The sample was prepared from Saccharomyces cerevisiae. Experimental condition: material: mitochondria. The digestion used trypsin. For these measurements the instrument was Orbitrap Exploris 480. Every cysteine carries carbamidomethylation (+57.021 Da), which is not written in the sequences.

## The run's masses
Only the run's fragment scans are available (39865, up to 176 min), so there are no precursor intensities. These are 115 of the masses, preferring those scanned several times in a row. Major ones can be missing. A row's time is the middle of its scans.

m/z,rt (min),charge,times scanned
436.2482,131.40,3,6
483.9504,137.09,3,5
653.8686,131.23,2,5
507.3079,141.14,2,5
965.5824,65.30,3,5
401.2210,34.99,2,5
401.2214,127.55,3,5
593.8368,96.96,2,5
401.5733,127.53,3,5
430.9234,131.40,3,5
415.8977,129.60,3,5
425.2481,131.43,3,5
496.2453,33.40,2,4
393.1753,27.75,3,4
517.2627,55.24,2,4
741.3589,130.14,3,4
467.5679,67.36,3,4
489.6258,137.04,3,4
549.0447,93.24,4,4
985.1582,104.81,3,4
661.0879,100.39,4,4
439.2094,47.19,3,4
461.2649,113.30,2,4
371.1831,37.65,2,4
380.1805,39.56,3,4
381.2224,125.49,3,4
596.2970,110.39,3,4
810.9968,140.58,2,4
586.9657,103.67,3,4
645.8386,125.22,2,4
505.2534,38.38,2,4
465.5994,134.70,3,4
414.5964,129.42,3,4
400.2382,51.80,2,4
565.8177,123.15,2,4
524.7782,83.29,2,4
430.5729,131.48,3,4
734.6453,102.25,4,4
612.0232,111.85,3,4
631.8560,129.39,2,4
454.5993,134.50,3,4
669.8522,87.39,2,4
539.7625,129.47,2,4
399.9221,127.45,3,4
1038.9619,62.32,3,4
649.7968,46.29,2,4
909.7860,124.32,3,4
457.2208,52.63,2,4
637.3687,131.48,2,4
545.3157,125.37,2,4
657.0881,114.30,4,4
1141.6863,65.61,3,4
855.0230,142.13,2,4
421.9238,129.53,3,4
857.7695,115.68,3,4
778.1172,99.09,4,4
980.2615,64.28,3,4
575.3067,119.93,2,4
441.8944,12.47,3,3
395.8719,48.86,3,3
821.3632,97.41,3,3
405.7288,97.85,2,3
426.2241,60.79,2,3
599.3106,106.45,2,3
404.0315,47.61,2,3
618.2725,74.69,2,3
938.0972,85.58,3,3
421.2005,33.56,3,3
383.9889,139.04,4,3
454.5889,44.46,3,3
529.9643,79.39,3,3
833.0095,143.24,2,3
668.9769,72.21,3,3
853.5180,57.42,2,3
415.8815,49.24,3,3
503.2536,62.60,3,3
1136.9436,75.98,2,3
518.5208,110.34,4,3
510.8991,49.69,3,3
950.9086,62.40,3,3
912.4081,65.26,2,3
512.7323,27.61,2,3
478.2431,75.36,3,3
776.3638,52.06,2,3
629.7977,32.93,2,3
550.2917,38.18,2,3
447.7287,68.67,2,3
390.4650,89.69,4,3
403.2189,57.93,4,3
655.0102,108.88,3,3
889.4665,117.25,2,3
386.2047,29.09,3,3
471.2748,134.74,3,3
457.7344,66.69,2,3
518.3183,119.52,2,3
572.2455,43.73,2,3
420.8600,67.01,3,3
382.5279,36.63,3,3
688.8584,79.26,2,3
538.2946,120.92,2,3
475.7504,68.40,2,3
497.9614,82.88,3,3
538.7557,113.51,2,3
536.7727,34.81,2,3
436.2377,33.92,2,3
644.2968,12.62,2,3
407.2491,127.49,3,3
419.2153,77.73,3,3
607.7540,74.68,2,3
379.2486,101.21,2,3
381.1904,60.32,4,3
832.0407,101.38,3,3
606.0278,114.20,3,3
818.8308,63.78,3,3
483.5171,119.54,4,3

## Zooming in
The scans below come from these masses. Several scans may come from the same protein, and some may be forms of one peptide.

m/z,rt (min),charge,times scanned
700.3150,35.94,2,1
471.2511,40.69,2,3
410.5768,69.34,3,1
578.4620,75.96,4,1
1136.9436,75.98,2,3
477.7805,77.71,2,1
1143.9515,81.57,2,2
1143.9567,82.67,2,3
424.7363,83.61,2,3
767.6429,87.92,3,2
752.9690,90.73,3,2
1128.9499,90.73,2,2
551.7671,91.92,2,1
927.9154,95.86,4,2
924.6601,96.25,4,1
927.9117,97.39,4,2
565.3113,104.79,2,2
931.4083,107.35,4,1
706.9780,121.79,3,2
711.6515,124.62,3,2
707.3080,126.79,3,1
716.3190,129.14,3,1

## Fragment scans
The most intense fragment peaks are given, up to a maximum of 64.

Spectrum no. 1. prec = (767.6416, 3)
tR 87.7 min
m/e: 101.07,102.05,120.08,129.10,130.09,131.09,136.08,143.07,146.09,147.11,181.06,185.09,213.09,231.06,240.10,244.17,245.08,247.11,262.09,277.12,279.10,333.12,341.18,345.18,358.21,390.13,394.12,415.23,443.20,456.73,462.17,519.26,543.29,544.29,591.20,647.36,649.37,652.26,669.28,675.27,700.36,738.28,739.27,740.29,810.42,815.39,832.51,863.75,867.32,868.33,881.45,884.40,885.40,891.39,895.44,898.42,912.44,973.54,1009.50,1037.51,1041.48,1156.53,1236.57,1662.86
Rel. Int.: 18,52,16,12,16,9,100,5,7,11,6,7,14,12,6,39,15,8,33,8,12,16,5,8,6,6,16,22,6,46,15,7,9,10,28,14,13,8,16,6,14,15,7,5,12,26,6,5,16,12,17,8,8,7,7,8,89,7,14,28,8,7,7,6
Putative IDs: unidentified

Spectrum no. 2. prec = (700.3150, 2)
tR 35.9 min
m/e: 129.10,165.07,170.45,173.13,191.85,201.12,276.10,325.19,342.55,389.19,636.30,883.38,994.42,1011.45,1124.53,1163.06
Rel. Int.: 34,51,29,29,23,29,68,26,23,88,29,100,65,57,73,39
Putative IDs:
1. M[Oxidation]QLQGEM[Dioxidation]SASAAK (prob. 0.35)
2. something unlisted (prob. 0.65)
Peak identities: {"y(9)": 883.38, "b(3)": 389.19, "y(11)": 1124.53, "b(2)": 276.10, "y(10)-NH3": 994.42, "y(10)": 1011.45, "y(1)-H2O": 129.10, "y(2)-NH3": 201.12, "b(3)-CH4SO": 325.19}

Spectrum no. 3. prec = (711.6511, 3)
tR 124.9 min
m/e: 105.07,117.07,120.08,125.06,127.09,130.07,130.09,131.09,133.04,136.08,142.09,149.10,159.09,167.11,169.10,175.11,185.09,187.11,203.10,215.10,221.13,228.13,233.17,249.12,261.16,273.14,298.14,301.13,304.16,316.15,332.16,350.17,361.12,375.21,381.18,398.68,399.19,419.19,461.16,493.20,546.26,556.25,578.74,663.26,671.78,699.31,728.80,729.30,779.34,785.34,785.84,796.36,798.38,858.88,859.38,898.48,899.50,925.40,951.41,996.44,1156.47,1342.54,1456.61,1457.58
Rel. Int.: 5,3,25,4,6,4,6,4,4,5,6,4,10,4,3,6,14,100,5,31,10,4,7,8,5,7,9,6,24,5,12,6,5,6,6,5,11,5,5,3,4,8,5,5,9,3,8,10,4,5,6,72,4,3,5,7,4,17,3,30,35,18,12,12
Putative IDs:
1. DVTTFLNWCAEPE[Methyl]HDER (prob. 0.90)
Peak identities: {"a(2)": 187.11, "y(6)": 796.36, "y(9)": 1156.47, "b(2)": 215.10, "y(8)": 996.44, "Imm-F": 120.08, "y(2)": 304.16, "y(10)": 1342.54, "y(7)": 925.40, "int TT-H2O": 185.09, "y(11)": 1456.61, "int TTF-H2O": 332.16, "b(4)-H2O": 399.19, "y(11)(2+) M+1": 729.30, "Imm-W": 159.09, "int TF-CO": 221.13, "b(3)-H2O": 298.14, "y(10)(2+)": 671.78, "y(4)": 556.25, "y(11)(2+)": 728.80, "int TF": 249.12, "int FL-CO": 233.17, "int NW-CO": 273.14, "int TTF": 350.17, "y(12)(2+) M+1": 785.84, "int NW": 301.13, "int TT-CO": 175.11, "int FLN": 375.21, "y(3)": 419.19, "y(12)(2+)": 785.34, "y(9)(2+)": 578.74, "int TT": 203.10, "y(6)(2+)": 398.68, "y(10)-NH3(2+)": 663.26, "int NWC": 461.16, "int CAE": 361.12, "b(3)": 316.15, "int FL": 261.16, "y(6)-NH3": 779.34, "int LN": 228.13, "Imm-C(cam)": 133.04, "b(5)-H2O": 546.26, "y(13)(2+)": 858.88, "int PE[Methyl]HD": 493.20, "y(5)": 699.31, "y(15)-NH3(2+)": 951.41}

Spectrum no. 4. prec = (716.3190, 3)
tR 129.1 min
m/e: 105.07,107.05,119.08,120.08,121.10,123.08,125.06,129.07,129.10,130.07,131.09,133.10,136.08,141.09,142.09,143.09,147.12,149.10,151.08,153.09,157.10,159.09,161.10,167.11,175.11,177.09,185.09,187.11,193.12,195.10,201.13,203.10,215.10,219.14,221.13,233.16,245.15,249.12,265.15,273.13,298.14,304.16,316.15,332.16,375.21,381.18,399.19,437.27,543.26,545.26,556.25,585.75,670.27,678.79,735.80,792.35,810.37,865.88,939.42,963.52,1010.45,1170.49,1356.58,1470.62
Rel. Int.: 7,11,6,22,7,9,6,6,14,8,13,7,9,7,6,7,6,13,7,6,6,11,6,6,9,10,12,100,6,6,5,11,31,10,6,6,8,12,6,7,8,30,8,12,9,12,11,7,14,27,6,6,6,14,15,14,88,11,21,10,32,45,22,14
Putative IDs: none found

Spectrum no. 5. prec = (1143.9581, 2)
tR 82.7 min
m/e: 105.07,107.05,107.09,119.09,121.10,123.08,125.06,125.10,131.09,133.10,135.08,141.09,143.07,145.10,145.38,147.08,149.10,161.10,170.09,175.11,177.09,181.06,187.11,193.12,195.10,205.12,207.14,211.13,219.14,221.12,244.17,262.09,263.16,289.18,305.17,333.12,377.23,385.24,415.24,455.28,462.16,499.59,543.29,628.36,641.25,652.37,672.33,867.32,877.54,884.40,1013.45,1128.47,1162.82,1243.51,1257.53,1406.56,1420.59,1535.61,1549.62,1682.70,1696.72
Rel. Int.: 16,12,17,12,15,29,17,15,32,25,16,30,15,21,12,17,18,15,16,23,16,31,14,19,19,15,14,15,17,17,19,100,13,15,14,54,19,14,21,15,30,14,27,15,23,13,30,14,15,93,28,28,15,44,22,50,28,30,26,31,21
Putative IDs: unknown

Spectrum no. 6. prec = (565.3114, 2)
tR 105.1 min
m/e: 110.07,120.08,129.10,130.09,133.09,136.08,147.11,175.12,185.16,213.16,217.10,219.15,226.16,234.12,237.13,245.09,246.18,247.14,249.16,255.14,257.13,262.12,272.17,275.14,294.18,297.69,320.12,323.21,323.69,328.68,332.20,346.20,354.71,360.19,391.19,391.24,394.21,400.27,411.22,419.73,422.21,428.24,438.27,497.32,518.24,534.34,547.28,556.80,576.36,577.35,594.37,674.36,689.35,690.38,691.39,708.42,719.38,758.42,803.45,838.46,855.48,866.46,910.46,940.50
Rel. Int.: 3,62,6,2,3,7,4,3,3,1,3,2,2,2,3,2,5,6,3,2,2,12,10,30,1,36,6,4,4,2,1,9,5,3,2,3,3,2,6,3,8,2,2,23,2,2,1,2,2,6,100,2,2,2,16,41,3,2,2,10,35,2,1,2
Putative IDs:
1. [Formyl]-FVFNPPKPR (prob. 0.85)
2. something unlisted (prob. 0.15)
Peak identities: {"y(5)": 594.37, "Imm-F": 120.08, "y(6)": 708.42, "y(5)(2+)": 297.69, "y(7)": 855.48, "b(2)": 275.14, "y(4)": 497.32, "y(6)-NH3": 691.39, "int FN": 262.12, "y(2)": 272.17, "y(7)-NH3": 838.46, "y(6)-NH3(2+)": 346.20, "b(3)": 422.21, "a(2)": 247.14, "y(5)-NH3": 577.35, "y(6)(2+)": 354.71, "int PPK": 323.21, "y(1)": 175.12, "y(7)-NH3(2+)": 419.73, "y(4)(2+)": 249.16, "a(3)": 394.21, "y(7)(2+)": 428.24, "int PK": 226.16, "b(2)-H2O": 257.13, "b(4)-H2O": 518.24, "y(2)-NH3": 255.14, "int FN-CO": 234.12, "y(3)": 400.27, "parent-NH3(2+)": 556.80}

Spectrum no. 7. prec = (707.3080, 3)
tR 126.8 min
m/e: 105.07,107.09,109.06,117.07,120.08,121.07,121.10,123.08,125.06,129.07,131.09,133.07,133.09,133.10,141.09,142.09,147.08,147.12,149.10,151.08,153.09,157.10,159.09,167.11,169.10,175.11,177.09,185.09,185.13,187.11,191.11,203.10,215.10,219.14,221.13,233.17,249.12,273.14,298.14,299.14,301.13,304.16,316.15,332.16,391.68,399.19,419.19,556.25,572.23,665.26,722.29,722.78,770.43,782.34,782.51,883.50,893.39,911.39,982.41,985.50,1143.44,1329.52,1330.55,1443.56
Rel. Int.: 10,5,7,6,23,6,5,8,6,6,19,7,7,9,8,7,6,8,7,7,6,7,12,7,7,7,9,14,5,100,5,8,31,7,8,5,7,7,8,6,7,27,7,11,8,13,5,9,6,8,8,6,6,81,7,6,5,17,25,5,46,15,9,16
Putative IDs:
1. DVTTFLN[Deamidated]WCAEPEHDER (prob. 0.30)
2. something unlisted (prob. 0.70)
Peak identities: {"a(2)": 187.11, "y(6)": 782.34, "b(2)": 215.10, "y(2)": 304.16, "y(8)": 982.41, "Imm-F": 120.08, "y(7)": 911.39, "y(11)": 1443.56, "int TT-H2O": 185.09, "b(4)-H2O": 399.19, "Imm-W": 159.09, "y(4)": 556.25, "b(3)-H2O": 298.14, "y(11)(2+)": 722.29, "int TF-CO": 221.13, "y(6)(2+)": 391.68, "int TT": 203.10, "int TF": 249.12, "b(3)": 316.15, "y(7)-H2O": 893.39, "y(3)": 419.19}

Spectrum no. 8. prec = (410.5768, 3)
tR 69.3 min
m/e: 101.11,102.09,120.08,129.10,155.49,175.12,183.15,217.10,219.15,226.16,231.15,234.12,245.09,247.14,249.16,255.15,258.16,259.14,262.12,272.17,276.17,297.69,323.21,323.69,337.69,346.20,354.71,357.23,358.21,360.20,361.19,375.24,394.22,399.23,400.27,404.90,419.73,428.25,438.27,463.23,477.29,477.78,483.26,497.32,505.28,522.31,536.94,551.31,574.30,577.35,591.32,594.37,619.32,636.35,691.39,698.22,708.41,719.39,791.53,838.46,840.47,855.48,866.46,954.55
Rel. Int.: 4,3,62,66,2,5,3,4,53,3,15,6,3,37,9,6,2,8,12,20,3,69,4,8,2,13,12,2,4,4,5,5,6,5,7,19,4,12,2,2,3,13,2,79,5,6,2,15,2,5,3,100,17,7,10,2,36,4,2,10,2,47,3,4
Relative to scan 6, the neutral mass is about 100.10 Da heavier. Recurring here: scan 6's y(4), y(4)(2+), y(5), y(5)(2+), y(6), y(6)(2+), y(7) and y(7)(2+). Shifted by that mass: that scan's b(2) to 375.24 (b(3) here), b(3) to 522.31 (b(4) here).
Putative IDs:
1. KFVFNPPKPR (prob. 0.99)
Peak identities: {"y(5)": 594.37, "y(4)": 497.32, "y(5)(2+)": 297.69, "Imm-F": 120.08, "int FV-CO": 219.15, "y(7)": 855.48, "int FV": 247.14, "y(6)": 708.41, "y(2)": 272.17, "parent-NH3(3+)": 404.90, "b(5)-NH3": 619.32, "y(9)(2+)": 551.31, "y(6)-NH3(2+)": 346.20, "y(8)(2+)": 477.78, "int FN": 262.12, "y(7)(2+)": 428.25, "y(6)(2+)": 354.71, "y(6)-NH3": 691.39, "y(7)-NH3": 838.46, "y(4)(2+)": 249.16, "b(2)-NH3": 259.14, "b(5)": 636.35, "y(3)": 400.27, "int FVF": 394.22, "y(2)-NH3": 255.15, "int FN-CO": 234.12, "b(4)": 522.31, "int VFN": 361.19, "y(1)": 175.12, "y(5)-NH3": 577.35, "b(4)-NH3": 505.28, "b(3)": 375.24, "int PPK": 323.21, "y(7)-NH3(2+)": 419.73, "b(3)-NH3": 358.21, "y(8)": 954.55, "a(1)": 101.11, "b(2)": 276.17, "int PK": 226.16, "b(2)-H2O": 258.16, "b(3)-H2O": 357.23}

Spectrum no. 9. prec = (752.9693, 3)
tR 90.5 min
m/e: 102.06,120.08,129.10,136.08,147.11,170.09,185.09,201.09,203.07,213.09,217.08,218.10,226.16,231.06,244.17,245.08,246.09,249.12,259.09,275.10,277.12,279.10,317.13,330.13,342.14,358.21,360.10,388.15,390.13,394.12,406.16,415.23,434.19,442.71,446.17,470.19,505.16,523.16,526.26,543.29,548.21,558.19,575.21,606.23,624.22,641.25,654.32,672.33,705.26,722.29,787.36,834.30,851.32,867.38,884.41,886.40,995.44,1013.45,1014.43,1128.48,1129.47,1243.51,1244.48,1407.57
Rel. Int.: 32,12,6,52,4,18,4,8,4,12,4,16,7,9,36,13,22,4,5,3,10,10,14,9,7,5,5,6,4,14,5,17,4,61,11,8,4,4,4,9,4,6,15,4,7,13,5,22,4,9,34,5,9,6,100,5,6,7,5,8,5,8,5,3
Putative IDs:
1. NMAEEFEYDDEPDEQGNPK (prob. 0.99)
Peak identities: {"y(8)": 884.41, "y(8)(2+)": 442.71, "Imm-Y": 136.08, "y(2)": 244.17, "y(7)": 787.36, "Imm-E": 102.06, "b(2)": 246.09, "y(6)": 672.33, "y(4)": 415.23, "a(2)": 218.10, "b(5)": 575.21, "b(3)": 317.13, "int YDD": 394.12, "int PDEQGN": 641.25, "int DE": 245.08, "Imm-F": 120.08, "int PD": 213.09, "b(4)": 446.17, "int YD": 279.10, "int EF": 277.12, "int AEE": 330.13, "y(5)": 543.29, "b(7)": 851.32, "b(6)": 722.29, "int DD": 231.06, "y(11)": 1243.51, "int AE": 201.09, "int PDEQ": 470.19, "y(10)": 1128.48, "y(9)": 1013.45, "y(2)-H2O": 226.16, "y(8)-NH3": 867.38, "y(9)-H2O": 995.44, "b(5)-NH3": 558.19, "int EEF-H2O": 388.15, "y(1)-H2O": 129.10, "int DDE": 360.10, "b(7)-NH3": 834.30, "int EEF": 406.16, "y(3)": 358.21, "int EE": 259.09, "y(6)-H2O": 654.32, "int PD-CO": 185.09, "int EF-CO": 249.12, "y(5)-NH3": 526.26, "int DE-CO": 217.08, "y(1)": 147.11, "y(8)-NH3(2+)": 434.19, "int DD-CO": 203.07, "b(6)-NH3": 705.26, "int EYDD": 523.16}

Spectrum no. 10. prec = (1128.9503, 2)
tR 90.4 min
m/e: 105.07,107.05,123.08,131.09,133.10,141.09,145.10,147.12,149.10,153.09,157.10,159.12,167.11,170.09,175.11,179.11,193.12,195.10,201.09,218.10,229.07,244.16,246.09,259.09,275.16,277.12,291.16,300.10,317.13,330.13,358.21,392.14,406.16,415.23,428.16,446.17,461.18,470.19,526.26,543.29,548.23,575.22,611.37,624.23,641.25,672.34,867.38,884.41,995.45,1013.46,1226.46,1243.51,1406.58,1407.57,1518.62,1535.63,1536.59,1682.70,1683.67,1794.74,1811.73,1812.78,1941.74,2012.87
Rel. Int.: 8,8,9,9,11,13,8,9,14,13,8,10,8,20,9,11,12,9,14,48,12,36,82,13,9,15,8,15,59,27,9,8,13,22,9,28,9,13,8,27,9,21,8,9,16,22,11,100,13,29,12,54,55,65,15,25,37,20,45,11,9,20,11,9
Same neutral mass as scan 9, at another charge and at about the same time. Recurring here: scan 9's y(2), y(3), y(4), y(5), y(6), y(8), y(9) and y(11).
Putative IDs:
1. NMAEEFEYDDEPDEQGNPK (prob. 0.99)
Peak identities: {"y(8)": 884.41, "b(2)": 246.09, "b(3)": 317.13, "y(12)": 1406.58, "y(11)": 1243.51, "a(2)": 218.10, "y(2)": 244.16, "y(9)": 1013.46, "b(4)": 446.17, "y(5)": 543.29, "int AEE": 330.13, "y(13)": 1535.63, "y(4)": 415.23, "y(6)": 672.34, "b(5)": 575.22, "y(14)": 1682.70, "int PDEQGN": 641.25, "y(13)-NH3": 1518.62, "b(3)-NH3": 300.10, "int EF": 277.12, "int AE": 201.09, "y(9)-H2O": 995.45, "int EEF": 406.16, "int EE": 259.09, "int PDEQ": 470.19, "b(2)-NH3": 229.07, "b(10)-H2O": 1226.46, "y(8)-NH3": 867.38, "y(15)-NH3": 1794.74, "int MAEE": 461.18, "y(3)": 358.21, "y(1)": 147.12, "b(4)-H2O": 428.16, "y(15)": 1811.73, "y(5)-NH3": 526.26}

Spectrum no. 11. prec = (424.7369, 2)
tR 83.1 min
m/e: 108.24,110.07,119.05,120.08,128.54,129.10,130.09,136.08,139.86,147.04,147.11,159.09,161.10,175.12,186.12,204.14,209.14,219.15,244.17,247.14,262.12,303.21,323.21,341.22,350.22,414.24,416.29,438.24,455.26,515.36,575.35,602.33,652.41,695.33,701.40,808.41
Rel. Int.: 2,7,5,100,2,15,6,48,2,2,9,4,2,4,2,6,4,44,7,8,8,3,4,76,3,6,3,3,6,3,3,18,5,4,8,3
Putative IDs:
1. FVFNPPK (prob. 0.99)
Peak identities: {"Imm-F": 120.08, "y(3)": 341.22, "a(2)": 219.15, "y(5)": 602.33, "y(1)-H2O": 129.10, "y(1)": 147.11, "b(2)": 247.14, "y(6)": 701.40, "int FN": 262.12, "y(2)": 244.17, "y(4)": 455.26, "y(1)-NH3": 130.09, "y(3)-H2O": 323.21, "y(4)-NH3": 438.24}

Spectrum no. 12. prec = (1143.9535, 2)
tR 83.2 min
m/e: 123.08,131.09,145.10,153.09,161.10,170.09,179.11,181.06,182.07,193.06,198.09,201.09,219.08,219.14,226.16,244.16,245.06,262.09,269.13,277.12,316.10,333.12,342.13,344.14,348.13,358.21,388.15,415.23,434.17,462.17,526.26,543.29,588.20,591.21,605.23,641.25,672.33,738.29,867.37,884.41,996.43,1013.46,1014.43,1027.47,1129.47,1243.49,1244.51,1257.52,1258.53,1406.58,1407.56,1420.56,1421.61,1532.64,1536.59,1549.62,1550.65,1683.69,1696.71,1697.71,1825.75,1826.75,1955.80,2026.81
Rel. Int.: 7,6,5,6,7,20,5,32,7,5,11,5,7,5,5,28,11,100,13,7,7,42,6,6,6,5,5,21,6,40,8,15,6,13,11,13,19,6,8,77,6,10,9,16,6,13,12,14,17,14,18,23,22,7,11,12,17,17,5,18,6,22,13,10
Against scan 9, the neutral mass is about 30.01 Da heavier. Recurring here: that scan's y(2), y(3), y(4), y(5), y(6), y(8), y(9) and y(11).
Putative IDs:
1. NM[Oxidation]AEEFE[Methyl]YDDEPDEQGNPK (prob. 0.80)
2. something unlisted (prob. 0.20)
Peak identities: {"b(2)": 262.09, "y(8)": 884.41, "b(3)": 333.12, "b(4)": 462.17, "y(2)": 244.16, "y(4)": 415.23, "y(6)": 672.33, "y(5)": 543.29, "y(12)": 1406.58, "int PDEQGN": 641.25, "b(5)": 591.21, "b(3)-CH4SO": 269.13, "y(11)": 1243.49, "y(13)": 1549.62, "b(2)-NH3": 245.06, "b(2)-CH4SO": 198.09, "y(9)": 1013.46, "y(8)-NH3": 867.37, "y(5)-NH3": 526.26, "int EF": 277.12, "int M[Oxidation]A": 219.08, "b(3)-NH3": 316.10, "y(15)": 1825.75, "int DEP": 342.13, "b(6)": 738.29, "y(9)-NH3": 996.43, "a(4)": 434.17, "y(3)": 358.21, "int AE": 201.09, "y(2)-H2O": 226.16, "y(14)": 1696.71}

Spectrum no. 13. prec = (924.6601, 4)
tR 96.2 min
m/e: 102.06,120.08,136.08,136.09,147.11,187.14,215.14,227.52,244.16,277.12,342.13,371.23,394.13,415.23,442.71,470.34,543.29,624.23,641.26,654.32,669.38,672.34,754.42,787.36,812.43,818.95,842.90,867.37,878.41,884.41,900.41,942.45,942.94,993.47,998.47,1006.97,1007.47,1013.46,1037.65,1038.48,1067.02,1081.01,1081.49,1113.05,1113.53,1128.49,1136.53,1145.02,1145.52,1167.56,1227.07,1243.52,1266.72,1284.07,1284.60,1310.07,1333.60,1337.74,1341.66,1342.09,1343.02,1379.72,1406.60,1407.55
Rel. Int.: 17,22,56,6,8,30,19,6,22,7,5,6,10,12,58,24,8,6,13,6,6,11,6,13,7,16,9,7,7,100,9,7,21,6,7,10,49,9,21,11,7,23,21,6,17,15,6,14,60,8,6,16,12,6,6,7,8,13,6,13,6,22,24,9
Against scan 9, the neutral mass is about 1438.73 Da heavier. Recurring here: scan 9's y(5), y(6), y(7), y(8), y(8)(2+), y(9), y(10) and y(11).
Putative IDs:
1. TLVGVSHTNEEVRN[Deamidated]M[Oxidation]AEEFEYDDEPDEQGNPK (prob. 0.65)
2. TLVGVSHTN[Deamidated]EEVRNM[Oxidation]AEEFEYDDEPDEQGNPK (prob. 0.20)
3. something unlisted (prob. 0.15)
Peak identities, assuming the first: {"y(8)": 884.41, "b(20)(2+)": 1145.52, "y(8)(2+)": 442.71, "Imm-Y": 136.08, "b(18)(2+)": 1007.47, "a(2)": 187.14, "b(24)(2+)": 1406.60, "b(19)(2+)": 1081.01, "Imm-F": 120.08, "y(2)": 244.16, "b(17)(2+)": 942.94, "b(2)": 215.14, "Imm-E": 102.06, "y(11)": 1243.52, "y(10)": 1128.49, "int PDEQGN": 641.26, "y(7)": 787.36, "b(23)(2+)": 1342.09, "y(4)": 415.23, "y(6)": 672.34, "int YDD": 394.13, "y(9)": 1013.46, "b(15)(2+)": 842.90, "y(1)": 147.11, "b(11)": 1167.56, "y(5)": 543.29, "int EF": 277.12, "y(8)-NH3": 867.37, "b(18)-H2O(2+)": 998.47, "b(16)(2+)": 878.41, "b(21)(2+)": 1227.07, "b(4)": 371.23, "b(20)-H2O(2+)": 1136.53, "y(6)-H2O": 654.32, "int DEP": 342.13}

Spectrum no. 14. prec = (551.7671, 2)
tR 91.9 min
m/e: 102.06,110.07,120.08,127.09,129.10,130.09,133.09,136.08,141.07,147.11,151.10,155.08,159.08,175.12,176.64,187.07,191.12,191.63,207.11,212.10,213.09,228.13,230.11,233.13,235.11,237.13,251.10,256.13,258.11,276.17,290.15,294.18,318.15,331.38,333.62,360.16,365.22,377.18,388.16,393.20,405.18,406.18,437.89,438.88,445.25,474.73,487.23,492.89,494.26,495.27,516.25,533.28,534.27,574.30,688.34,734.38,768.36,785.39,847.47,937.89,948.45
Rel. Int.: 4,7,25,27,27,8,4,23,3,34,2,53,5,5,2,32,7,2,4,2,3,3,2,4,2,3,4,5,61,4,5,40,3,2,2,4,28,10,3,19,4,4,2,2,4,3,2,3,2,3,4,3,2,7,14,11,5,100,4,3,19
Putative IDs:
1. GPYPNEQAAR (prob. 0.99)
Peak identities: {"y(7)": 785.39, "int EQ": 258.11, "b(2)": 155.08, "a(2)": 127.09, "Imm-Y": 136.08, "y(7)(2+)": 393.20, "y(8)": 948.45, "y(6)": 688.34, "y(5)": 574.30, "a(3)": 290.15, "y(1)": 175.12, "y(7)-NH3": 768.36, "y(4)": 445.25, "Imm-E": 102.06, "y(8)(2+)": 474.73, "int PN": 212.10, "int EQ-CO": 230.11}

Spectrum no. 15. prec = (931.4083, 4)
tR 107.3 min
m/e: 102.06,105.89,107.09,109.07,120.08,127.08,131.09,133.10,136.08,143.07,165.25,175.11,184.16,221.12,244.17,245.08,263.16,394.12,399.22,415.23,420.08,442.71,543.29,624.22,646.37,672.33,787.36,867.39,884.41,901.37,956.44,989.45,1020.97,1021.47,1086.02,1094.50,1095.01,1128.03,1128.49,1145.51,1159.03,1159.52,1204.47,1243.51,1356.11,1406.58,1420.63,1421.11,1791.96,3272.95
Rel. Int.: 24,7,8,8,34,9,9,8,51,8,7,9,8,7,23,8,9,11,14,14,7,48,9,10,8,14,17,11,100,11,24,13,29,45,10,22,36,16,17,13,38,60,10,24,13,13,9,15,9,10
Putative IDs:
1. [Formyl]-TLVGVSHTNEEVRNM[Oxidation]AEEFEYDDEPDEQGNPK (prob. 0.30)
2. something unlisted (prob. 0.70)
Peak identities: {"y(8)": 884.41, "b(20)(2+) M+1": 1159.52, "Imm-Y": 136.08, "y(8)(2+)": 442.71, "b(18)(2+) M+1": 1021.47, "b(20)(2+)": 1159.03, "Imm-F": 120.08, "b(18)(2+)": 1020.97, "b(17)(2+)": 956.44, "y(11)": 1243.51, "a(1)": 102.06, "y(2)": 244.17, "b(19)(2+)": 1094.50, "y(7)": 787.36, "y(10)": 1128.49, "y(4)": 415.23, "y(6)": 672.33, "b(4)": 399.22, "y(12)": 1406.58, "y(8)-NH3": 867.39, "int YDD": 394.12, "y(5)": 543.29, "int DE": 245.08}

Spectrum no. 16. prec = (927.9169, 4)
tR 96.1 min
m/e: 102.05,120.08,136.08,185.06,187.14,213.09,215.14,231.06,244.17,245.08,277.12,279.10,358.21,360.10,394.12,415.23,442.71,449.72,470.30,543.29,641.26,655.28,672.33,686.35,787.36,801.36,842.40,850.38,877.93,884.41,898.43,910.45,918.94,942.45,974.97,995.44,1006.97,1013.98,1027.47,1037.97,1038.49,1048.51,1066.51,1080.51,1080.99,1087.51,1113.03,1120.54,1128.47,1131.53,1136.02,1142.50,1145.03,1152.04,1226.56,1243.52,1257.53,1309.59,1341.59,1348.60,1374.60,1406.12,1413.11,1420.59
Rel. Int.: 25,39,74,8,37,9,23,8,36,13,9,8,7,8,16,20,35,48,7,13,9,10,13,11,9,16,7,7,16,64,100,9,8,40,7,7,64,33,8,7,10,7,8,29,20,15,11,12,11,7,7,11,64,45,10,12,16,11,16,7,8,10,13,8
Putative IDs: no peptide assigned

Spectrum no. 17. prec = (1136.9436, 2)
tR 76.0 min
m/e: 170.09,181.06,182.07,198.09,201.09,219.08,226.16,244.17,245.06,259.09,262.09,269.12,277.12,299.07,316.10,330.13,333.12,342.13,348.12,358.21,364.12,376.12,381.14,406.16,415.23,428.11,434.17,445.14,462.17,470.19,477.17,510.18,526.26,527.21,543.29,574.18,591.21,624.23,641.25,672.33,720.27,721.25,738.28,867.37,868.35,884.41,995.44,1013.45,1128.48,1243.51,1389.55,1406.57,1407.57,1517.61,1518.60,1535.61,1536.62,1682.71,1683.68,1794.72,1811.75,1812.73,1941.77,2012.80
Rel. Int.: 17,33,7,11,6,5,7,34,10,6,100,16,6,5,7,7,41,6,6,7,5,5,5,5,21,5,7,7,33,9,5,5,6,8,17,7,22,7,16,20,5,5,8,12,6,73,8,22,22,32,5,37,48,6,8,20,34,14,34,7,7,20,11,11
Against scan 9, this peptide measures about 15.99 Da heavier. Shared peaks include scan 9's y(3), y(4), y(5), y(6), y(8), y(9), y(10) and y(11). Shifted by that mass: that scan's b(3) to 333.12, b(4) to 462.17, b(5) to 591.21, b(6) to 738.28.
Putative IDs:
1. NM[Oxidation]AEEFEYDDEPDEQGNPK (prob. 0.99)
Peak identities: {"b(2)": 262.09, "y(8)": 884.41, "y(12) M+1": 1407.57, "b(3)": 333.12, "y(12)": 1406.57, "y(13) M+1": 1536.62, "y(2)": 244.17, "b(4)": 462.17, "y(11)": 1243.51, "b(5)": 591.21, "y(10)": 1128.48, "y(9)": 1013.45, "y(4)": 415.23, "y(13)": 1535.61, "y(6)": 672.33, "y(5)": 543.29, "b(3)-CH4SO": 269.12, "int PDEQGN": 641.25, "b(2)-CH4SO": 198.09, "b(2)-NH3": 245.06, "int PDEQ": 470.19, "b(6)": 738.28, "b(5)-CH4SO": 527.21, "y(9)-H2O": 995.44, "b(5)-NH3": 574.18, "b(3)-NH3": 316.10, "y(3)": 358.21, "a(4)": 434.17, "y(2)-H2O": 226.16, "b(4)-NH3": 445.14, "int AEE": 330.13, "int M[Oxidation]AE": 348.12, "int EE": 259.09, "int EF": 277.12, "y(13)-H2O": 1517.61, "y(5)-NH3": 526.26, "int AE": 201.09, "int M[Oxidation]A": 219.08, "int EEF": 406.16, "b(6)-H2O": 720.27, "y(12)-NH3": 1389.55, "int M[Oxidation]AEE": 477.17, "b(6)-NH3": 721.25}

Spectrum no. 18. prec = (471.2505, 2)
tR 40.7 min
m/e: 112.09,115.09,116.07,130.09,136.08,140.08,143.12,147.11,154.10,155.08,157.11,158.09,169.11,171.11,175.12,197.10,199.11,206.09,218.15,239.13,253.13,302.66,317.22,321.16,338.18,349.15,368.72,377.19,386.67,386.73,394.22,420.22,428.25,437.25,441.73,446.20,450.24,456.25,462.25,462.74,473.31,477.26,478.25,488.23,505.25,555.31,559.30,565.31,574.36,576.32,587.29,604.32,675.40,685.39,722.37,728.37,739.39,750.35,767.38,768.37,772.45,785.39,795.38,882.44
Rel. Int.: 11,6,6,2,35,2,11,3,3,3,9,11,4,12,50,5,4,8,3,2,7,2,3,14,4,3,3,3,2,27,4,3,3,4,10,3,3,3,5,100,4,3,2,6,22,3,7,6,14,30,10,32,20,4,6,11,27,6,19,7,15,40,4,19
Putative IDs:
1. RGYQVYR (prob. 0.99)
Peak identities: {"parent-NH3(2+)": 462.74, "y(1)": 175.12, "y(6)": 785.39, "Imm-Y": 136.08, "b(5)": 604.32, "a(5)": 576.32, "a(6)": 739.39, "b(4)": 505.25, "b(6)": 767.38, "y(2)-NH3": 321.16, "y(1)-NH3": 158.09, "y(5)": 728.37, "Imm-R-NH3": 112.09, "b(5)-NH3": 587.29, "y(1)-H2O": 157.11, "b(4)(2+)": 253.13, "y(6)-NH3": 768.37, "b(6)-NH3": 750.35, "y(4)": 565.31, "b(4)-NH3": 488.23, "parent-H2O(2+)": 462.25, "b(2)-NH3": 197.10, "y(2)": 338.18, "y(3)": 437.25, "a(4)": 477.26, "b(3)": 377.19, "int GYQ": 349.15, "y(3)-NH3": 420.22, "b(5)(2+)": 302.66}
Probably mixed in: VAPTTGVVAK, 2+, precursor 471.78. Ions: y(1) 147.11, b(2) 171.11, y(2) 218.15, y(3) 317.22, y(5) 473.31, y(6) 574.36, y(7) 675.40, y(8) 772.45

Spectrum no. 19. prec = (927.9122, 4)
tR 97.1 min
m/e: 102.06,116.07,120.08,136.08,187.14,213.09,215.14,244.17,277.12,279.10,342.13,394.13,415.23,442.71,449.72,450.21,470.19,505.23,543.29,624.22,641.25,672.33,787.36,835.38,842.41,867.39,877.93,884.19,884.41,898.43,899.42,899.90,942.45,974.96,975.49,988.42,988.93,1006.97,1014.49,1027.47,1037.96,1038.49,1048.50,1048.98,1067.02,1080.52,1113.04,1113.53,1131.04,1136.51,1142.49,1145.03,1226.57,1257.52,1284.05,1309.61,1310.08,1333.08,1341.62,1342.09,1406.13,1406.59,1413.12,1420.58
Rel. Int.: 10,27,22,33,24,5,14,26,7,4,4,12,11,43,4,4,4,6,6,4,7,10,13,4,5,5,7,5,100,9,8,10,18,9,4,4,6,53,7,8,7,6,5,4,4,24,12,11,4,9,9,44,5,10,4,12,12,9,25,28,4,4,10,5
Against scan 17, this peptide measures about 1435.75 Da heavier. Shared peaks include scan 17's y(2), y(4), y(5), y(6) and y(8).
Putative IDs:
1. TLVGVSHTNEEVRNM[Oxidation]AEEFEYDDE[Methyl]PDEQGNPK (prob. 0.80)
2. something unlisted (prob. 0.20)
Peak identities: {"y(8)": 884.41, "b(18)(2+)": 1006.97, "b(20)(2+)": 1145.03, "y(8)(2+)": 442.71, "Imm-Y": 136.08, "y(2)": 244.17, "a(2)": 187.14, "b(19)(2+)": 1080.52, "Imm-F": 120.08, "b(17)(2+)": 942.45, "b(2)": 215.14, "y(7)": 787.36, "int YDD": 394.13, "y(4)": 415.23, "Imm-E": 102.06, "y(11)": 1257.52, "b(24)(2+)": 1413.12, "y(6)": 672.33, "b(23)-NH3(2+)": 1333.08, "y(10)": 1142.49, "b(20)-NH3(2+)": 1136.51, "y(9)": 1027.47, "int PDEQGN": 641.25, "b(16)(2+)": 877.93, "int EF": 277.12, "y(5)": 543.29, "y(9)-H2O(2+)": 505.23, "b(15)(2+)": 842.41, "y(8)-NH3": 867.39, "y(12)": 1420.58, "b(21)(2+)": 1226.57, "int PD": 213.09, "int PDE": 342.13, "int YD": 279.10, "int PDEQ": 470.19}

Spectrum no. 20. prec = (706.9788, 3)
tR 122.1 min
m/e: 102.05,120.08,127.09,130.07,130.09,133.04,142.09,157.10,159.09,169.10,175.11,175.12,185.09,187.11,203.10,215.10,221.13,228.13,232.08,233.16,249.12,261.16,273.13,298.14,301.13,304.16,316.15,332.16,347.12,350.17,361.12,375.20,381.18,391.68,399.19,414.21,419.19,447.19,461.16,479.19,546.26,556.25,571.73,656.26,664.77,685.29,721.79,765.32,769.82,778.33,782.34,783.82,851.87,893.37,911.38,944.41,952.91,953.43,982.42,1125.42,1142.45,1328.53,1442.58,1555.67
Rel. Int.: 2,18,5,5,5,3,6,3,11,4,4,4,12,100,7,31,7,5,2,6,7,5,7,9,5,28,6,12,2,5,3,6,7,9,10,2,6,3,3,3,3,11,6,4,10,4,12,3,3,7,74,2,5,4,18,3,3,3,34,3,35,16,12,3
Compared with scan 3, this peptide measures about 14.02 Da lighter. The peaks in common include scan 3's b(2), b(3), y(2), y(3) and y(4). Moved by the same mass, divided by the ion's charge: scan 3's y(5) to 685.29, y(6) to 782.34, y(6)(2+) to 391.68, y(7) to 911.38, y(8) to 982.42.
Putative IDs:
1. DVTTFLNWCAEPEHDER (prob. 0.99)
Peak identities: {"a(2)": 187.11, "y(6)": 782.34, "y(9)": 1142.45, "y(8)": 982.42, "b(2)": 215.10, "y(2)": 304.16, "y(7)": 911.38, "Imm-F": 120.08, "y(10)": 1328.53, "int TTF-H2O": 332.16, "y(11)": 1442.58, "int TT-H2O": 185.09, "y(11)(2+)": 721.79, "Imm-W": 159.09, "y(4)": 556.25, "b(4)-H2O": 399.19, "y(10)(2+)": 664.77, "b(3)-H2O": 298.14, "y(6)(2+)": 391.68, "int TF-CO": 221.13, "y(12)(2+)": 778.33, "int NW-CO": 273.13, "int TT": 203.10, "int TF": 249.12, "y(9)(2+)": 571.73, "int FLN": 375.20, "b(3)": 316.15, "y(3)": 419.19, "int FL-CO": 233.16, "y(13)(2+)": 851.87, "int FL": 261.16, "int LN": 228.13, "int TTF": 350.17, "int NW": 301.13, "y(1)": 175.12, "y(7)-H2O": 893.37, "y(10)-NH3(2+)": 656.26, "y(5)": 685.29, "int TT-CO": 175.11, "b(5)-H2O": 546.26, "Imm-C(cam)": 133.04, "y(12)": 1555.67, "int NWC": 461.16, "y(7)-H2O(2+)": 447.19, "y(9)-NH3": 1125.42, "y(15)(2+)": 952.91, "int PEHD": 479.19, "int CAE": 361.12, "y(12)-NH3(2+)": 769.82, "y(6)-NH3": 765.32, "int WC": 347.12, "int CA": 232.08, "int LNW": 414.21, "Imm-E": 102.05}

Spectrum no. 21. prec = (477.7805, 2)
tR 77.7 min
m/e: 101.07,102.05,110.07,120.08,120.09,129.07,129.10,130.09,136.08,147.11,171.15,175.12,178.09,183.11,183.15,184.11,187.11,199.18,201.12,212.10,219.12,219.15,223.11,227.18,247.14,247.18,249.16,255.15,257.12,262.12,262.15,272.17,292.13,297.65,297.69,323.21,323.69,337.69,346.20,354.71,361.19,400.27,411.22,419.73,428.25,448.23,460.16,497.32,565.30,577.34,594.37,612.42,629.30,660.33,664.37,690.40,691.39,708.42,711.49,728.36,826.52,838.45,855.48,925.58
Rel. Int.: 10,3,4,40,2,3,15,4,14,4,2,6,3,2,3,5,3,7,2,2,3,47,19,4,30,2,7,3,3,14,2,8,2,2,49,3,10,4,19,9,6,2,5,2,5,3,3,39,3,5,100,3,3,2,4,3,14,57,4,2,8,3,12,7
Relative to scan 8, this peptide measures about 275.16 Da lighter. The peaks in common include that scan's y(4), y(4)(2+), y(5), y(5)(2+), y(6), y(6)(2+), y(7) and y(7)(2+). Moved by the same mass: scan 8's b(4) to 247.14 (b(2) here), b(5) to 361.19 (b(3) here).
Putative IDs:
1. VFNPPKPR (prob. 0.99)
Peak identities: {"y(5)": 594.37, "y(6)": 708.42, "y(5)(2+)": 297.69, "a(2)": 219.15, "Imm-F": 120.08, "y(4)": 497.32, "b(2)": 247.14, "y(6)-NH3(2+)": 346.20, "y(6)-NH3": 691.39, "int FN": 262.12, "y(7)": 855.48, "y(6)(2+)": 354.71, "y(2)": 272.17, "y(4)(2+)": 249.16, "y(1)": 175.12, "b(3)": 361.19, "y(5)-NH3": 577.34, "y(7)(2+)": 428.25, "int NP-CO": 184.11, "y(7)-NH3": 838.45, "y(2)-NH3": 255.15, "int PPK": 323.21, "y(3)": 400.27, "y(7)-NH3(2+)": 419.73, "int NP": 212.10}

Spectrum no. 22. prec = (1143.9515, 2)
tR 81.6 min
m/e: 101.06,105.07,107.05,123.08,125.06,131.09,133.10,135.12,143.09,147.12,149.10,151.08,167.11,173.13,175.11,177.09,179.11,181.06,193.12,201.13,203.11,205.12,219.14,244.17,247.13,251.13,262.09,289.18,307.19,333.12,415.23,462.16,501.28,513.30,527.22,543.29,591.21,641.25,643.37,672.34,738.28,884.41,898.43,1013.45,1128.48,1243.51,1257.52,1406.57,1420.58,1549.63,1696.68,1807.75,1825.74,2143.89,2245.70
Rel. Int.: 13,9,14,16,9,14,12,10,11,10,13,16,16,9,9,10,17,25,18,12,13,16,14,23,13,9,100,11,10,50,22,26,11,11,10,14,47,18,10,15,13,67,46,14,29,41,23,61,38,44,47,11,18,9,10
Relative to scan 17, this peptide measures about 14.02 Da heavier. Shared peaks include that scan's y(4), y(5), y(6), y(8), y(9), y(10), y(11) and y(12). Shifted by that mass: that scan's y(13) to 1549.63.
Putative IDs:
1. NM[Oxidation]AEEFE[Methyl]YDDEPDEQGNPK (prob. 0.70)
2. NM[Oxidation]AEEFEYD[Methyl]DEPDEQGNPK (prob. 0.15)
Peak identities, assuming the first: {"b(2)": 262.09, "y(8)": 884.41, "y(12)": 1406.57, "b(3)": 333.12, "b(5)": 591.21, "y(14)": 1696.68, "y(13)": 1549.63, "y(11)": 1243.51, "y(10)": 1128.48, "b(4)": 462.16, "y(2)": 244.17, "y(4)": 415.23, "int PDEQGN": 641.25, "y(15)": 1825.74, "y(6)": 672.34, "y(9)": 1013.45, "y(5)": 543.29, "b(6)": 738.28, "y(15)-H2O": 1807.75}

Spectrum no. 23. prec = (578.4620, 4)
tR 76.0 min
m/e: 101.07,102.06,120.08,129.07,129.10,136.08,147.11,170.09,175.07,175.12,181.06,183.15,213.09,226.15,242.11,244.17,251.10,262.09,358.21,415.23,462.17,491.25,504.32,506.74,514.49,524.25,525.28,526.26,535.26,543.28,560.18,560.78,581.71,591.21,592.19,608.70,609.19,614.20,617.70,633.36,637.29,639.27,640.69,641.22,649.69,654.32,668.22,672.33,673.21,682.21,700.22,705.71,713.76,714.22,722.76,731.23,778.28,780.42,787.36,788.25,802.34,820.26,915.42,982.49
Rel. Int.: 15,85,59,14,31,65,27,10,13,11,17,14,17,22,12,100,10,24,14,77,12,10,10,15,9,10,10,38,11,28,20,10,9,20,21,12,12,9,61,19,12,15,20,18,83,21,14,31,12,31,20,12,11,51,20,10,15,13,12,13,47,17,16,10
Compared with scan 17, the neutral mass is about 37.95 Da heavier. Shared peaks include scan 17's b(2), b(4), b(5), y(2), y(3), y(4), y(5) and y(6).
Putative IDs:
1. NM[Oxidation]AEEFEYDDEPDEQGNPK with a calcium ion in place of two protons (+37.947 Da); the site is not settled (prob. 0.90)
Peak identities: {"y(2)": 244.17, "Imm-E": 102.06, "y(4)": 415.23, "Imm-Y": 136.08, "Imm-F": 120.08, "y(5)-NH3": 526.26, "y(1)-H2O": 129.10, "y(6)": 672.33, "y(5)": 543.28, "y(1)": 147.11, "b(2)": 262.09, "y(2)-H2O": 226.15, "y(6)-H2O": 654.32, "y(12)(2+)": 722.76, "b(5)": 591.21, "y(11)(2+)": 641.22, "y(13)-H2O(2+)": 778.28, "Imm-Q": 101.07, "y(3)": 358.21, "b(4)": 462.17, "y(7)": 787.36, "y(12)-H2O(2+)": 713.76}

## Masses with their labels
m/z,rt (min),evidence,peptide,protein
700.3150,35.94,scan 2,M[Oxidation]QLQGEM[Dioxidation]SASAAK (only a guess),"OAC1, if the peptide is right"
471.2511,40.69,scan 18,RGYQVYR,CYT1
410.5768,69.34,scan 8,KFVFNPPKPR,CYT1
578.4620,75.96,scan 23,NM[Oxidation]AEEFEYDDEPDEQGNPK with a calcium ion in place of two protons (+37.947 Da); the site is not settled,CYT1
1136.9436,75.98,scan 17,NM[Oxidation]AEEFEYDDEPDEQGNPK,CYT1
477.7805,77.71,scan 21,VFNPPKPR,CYT1
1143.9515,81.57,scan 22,NM[Oxidation]AEEFE[Methyl]YDDEPDEQGNPK (site uncertain),CYT1
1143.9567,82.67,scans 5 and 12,NM[Oxidation]AEEFE[Methyl]YDDEPDEQGNPK (uncertain),"CYT1, if the peptide is right"
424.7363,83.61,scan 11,FVFNPPK,CYT1
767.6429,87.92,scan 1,unknown,-
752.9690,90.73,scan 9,NMAEEFEYDDEPDEQGNPK,CYT1
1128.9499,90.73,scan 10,NMAEEFEYDDEPDEQGNPK,CYT1
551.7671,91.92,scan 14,GPYPNEQAAR,CYT1
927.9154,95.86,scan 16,unknown,-
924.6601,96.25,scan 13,TLVGVSHTNEEVRN[Deamidated]M[Oxidation]AEEFEYDDEPDEQGNPK (site uncertain),CYT1
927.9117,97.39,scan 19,TLVGVSHTNEEVRNM[Oxidation]AEEFEYDDE[Methyl]PDEQGNPK (uncertain),"CYT1, if the peptide is right"
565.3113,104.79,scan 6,[Formyl]-FVFNPPKPR,CYT1
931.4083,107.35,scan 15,[Formyl]-TLVGVSHTNEEVRNM[Oxidation]AEEFEYDDEPDEQGNPK (only a guess),"CYT1, if the peptide is right"
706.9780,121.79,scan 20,DVTTFLNWCAEPEHDER,CYT1
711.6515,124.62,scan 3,DVTTFLNWCAEPE[Methyl]HDER,CYT1
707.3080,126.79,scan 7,DVTTFLN[Deamidated]WCAEPEHDER (only a guess),"CYT1, if the peptide is right"
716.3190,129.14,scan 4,unknown,-

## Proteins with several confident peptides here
- Scans 3, 6, 8, 9, 10, 11, 13, 14, 17, 18, 20, 21, 22 and 23: 9 peptides of Cytochrome c1, heme protein, mitochondrial (CYT1, P07143). These scans cover residues 92-98, 114-145, 157-166, 250-266 and 299-308 of its 309 residues. Scans 7, 12, 15 and 19 may belong here too.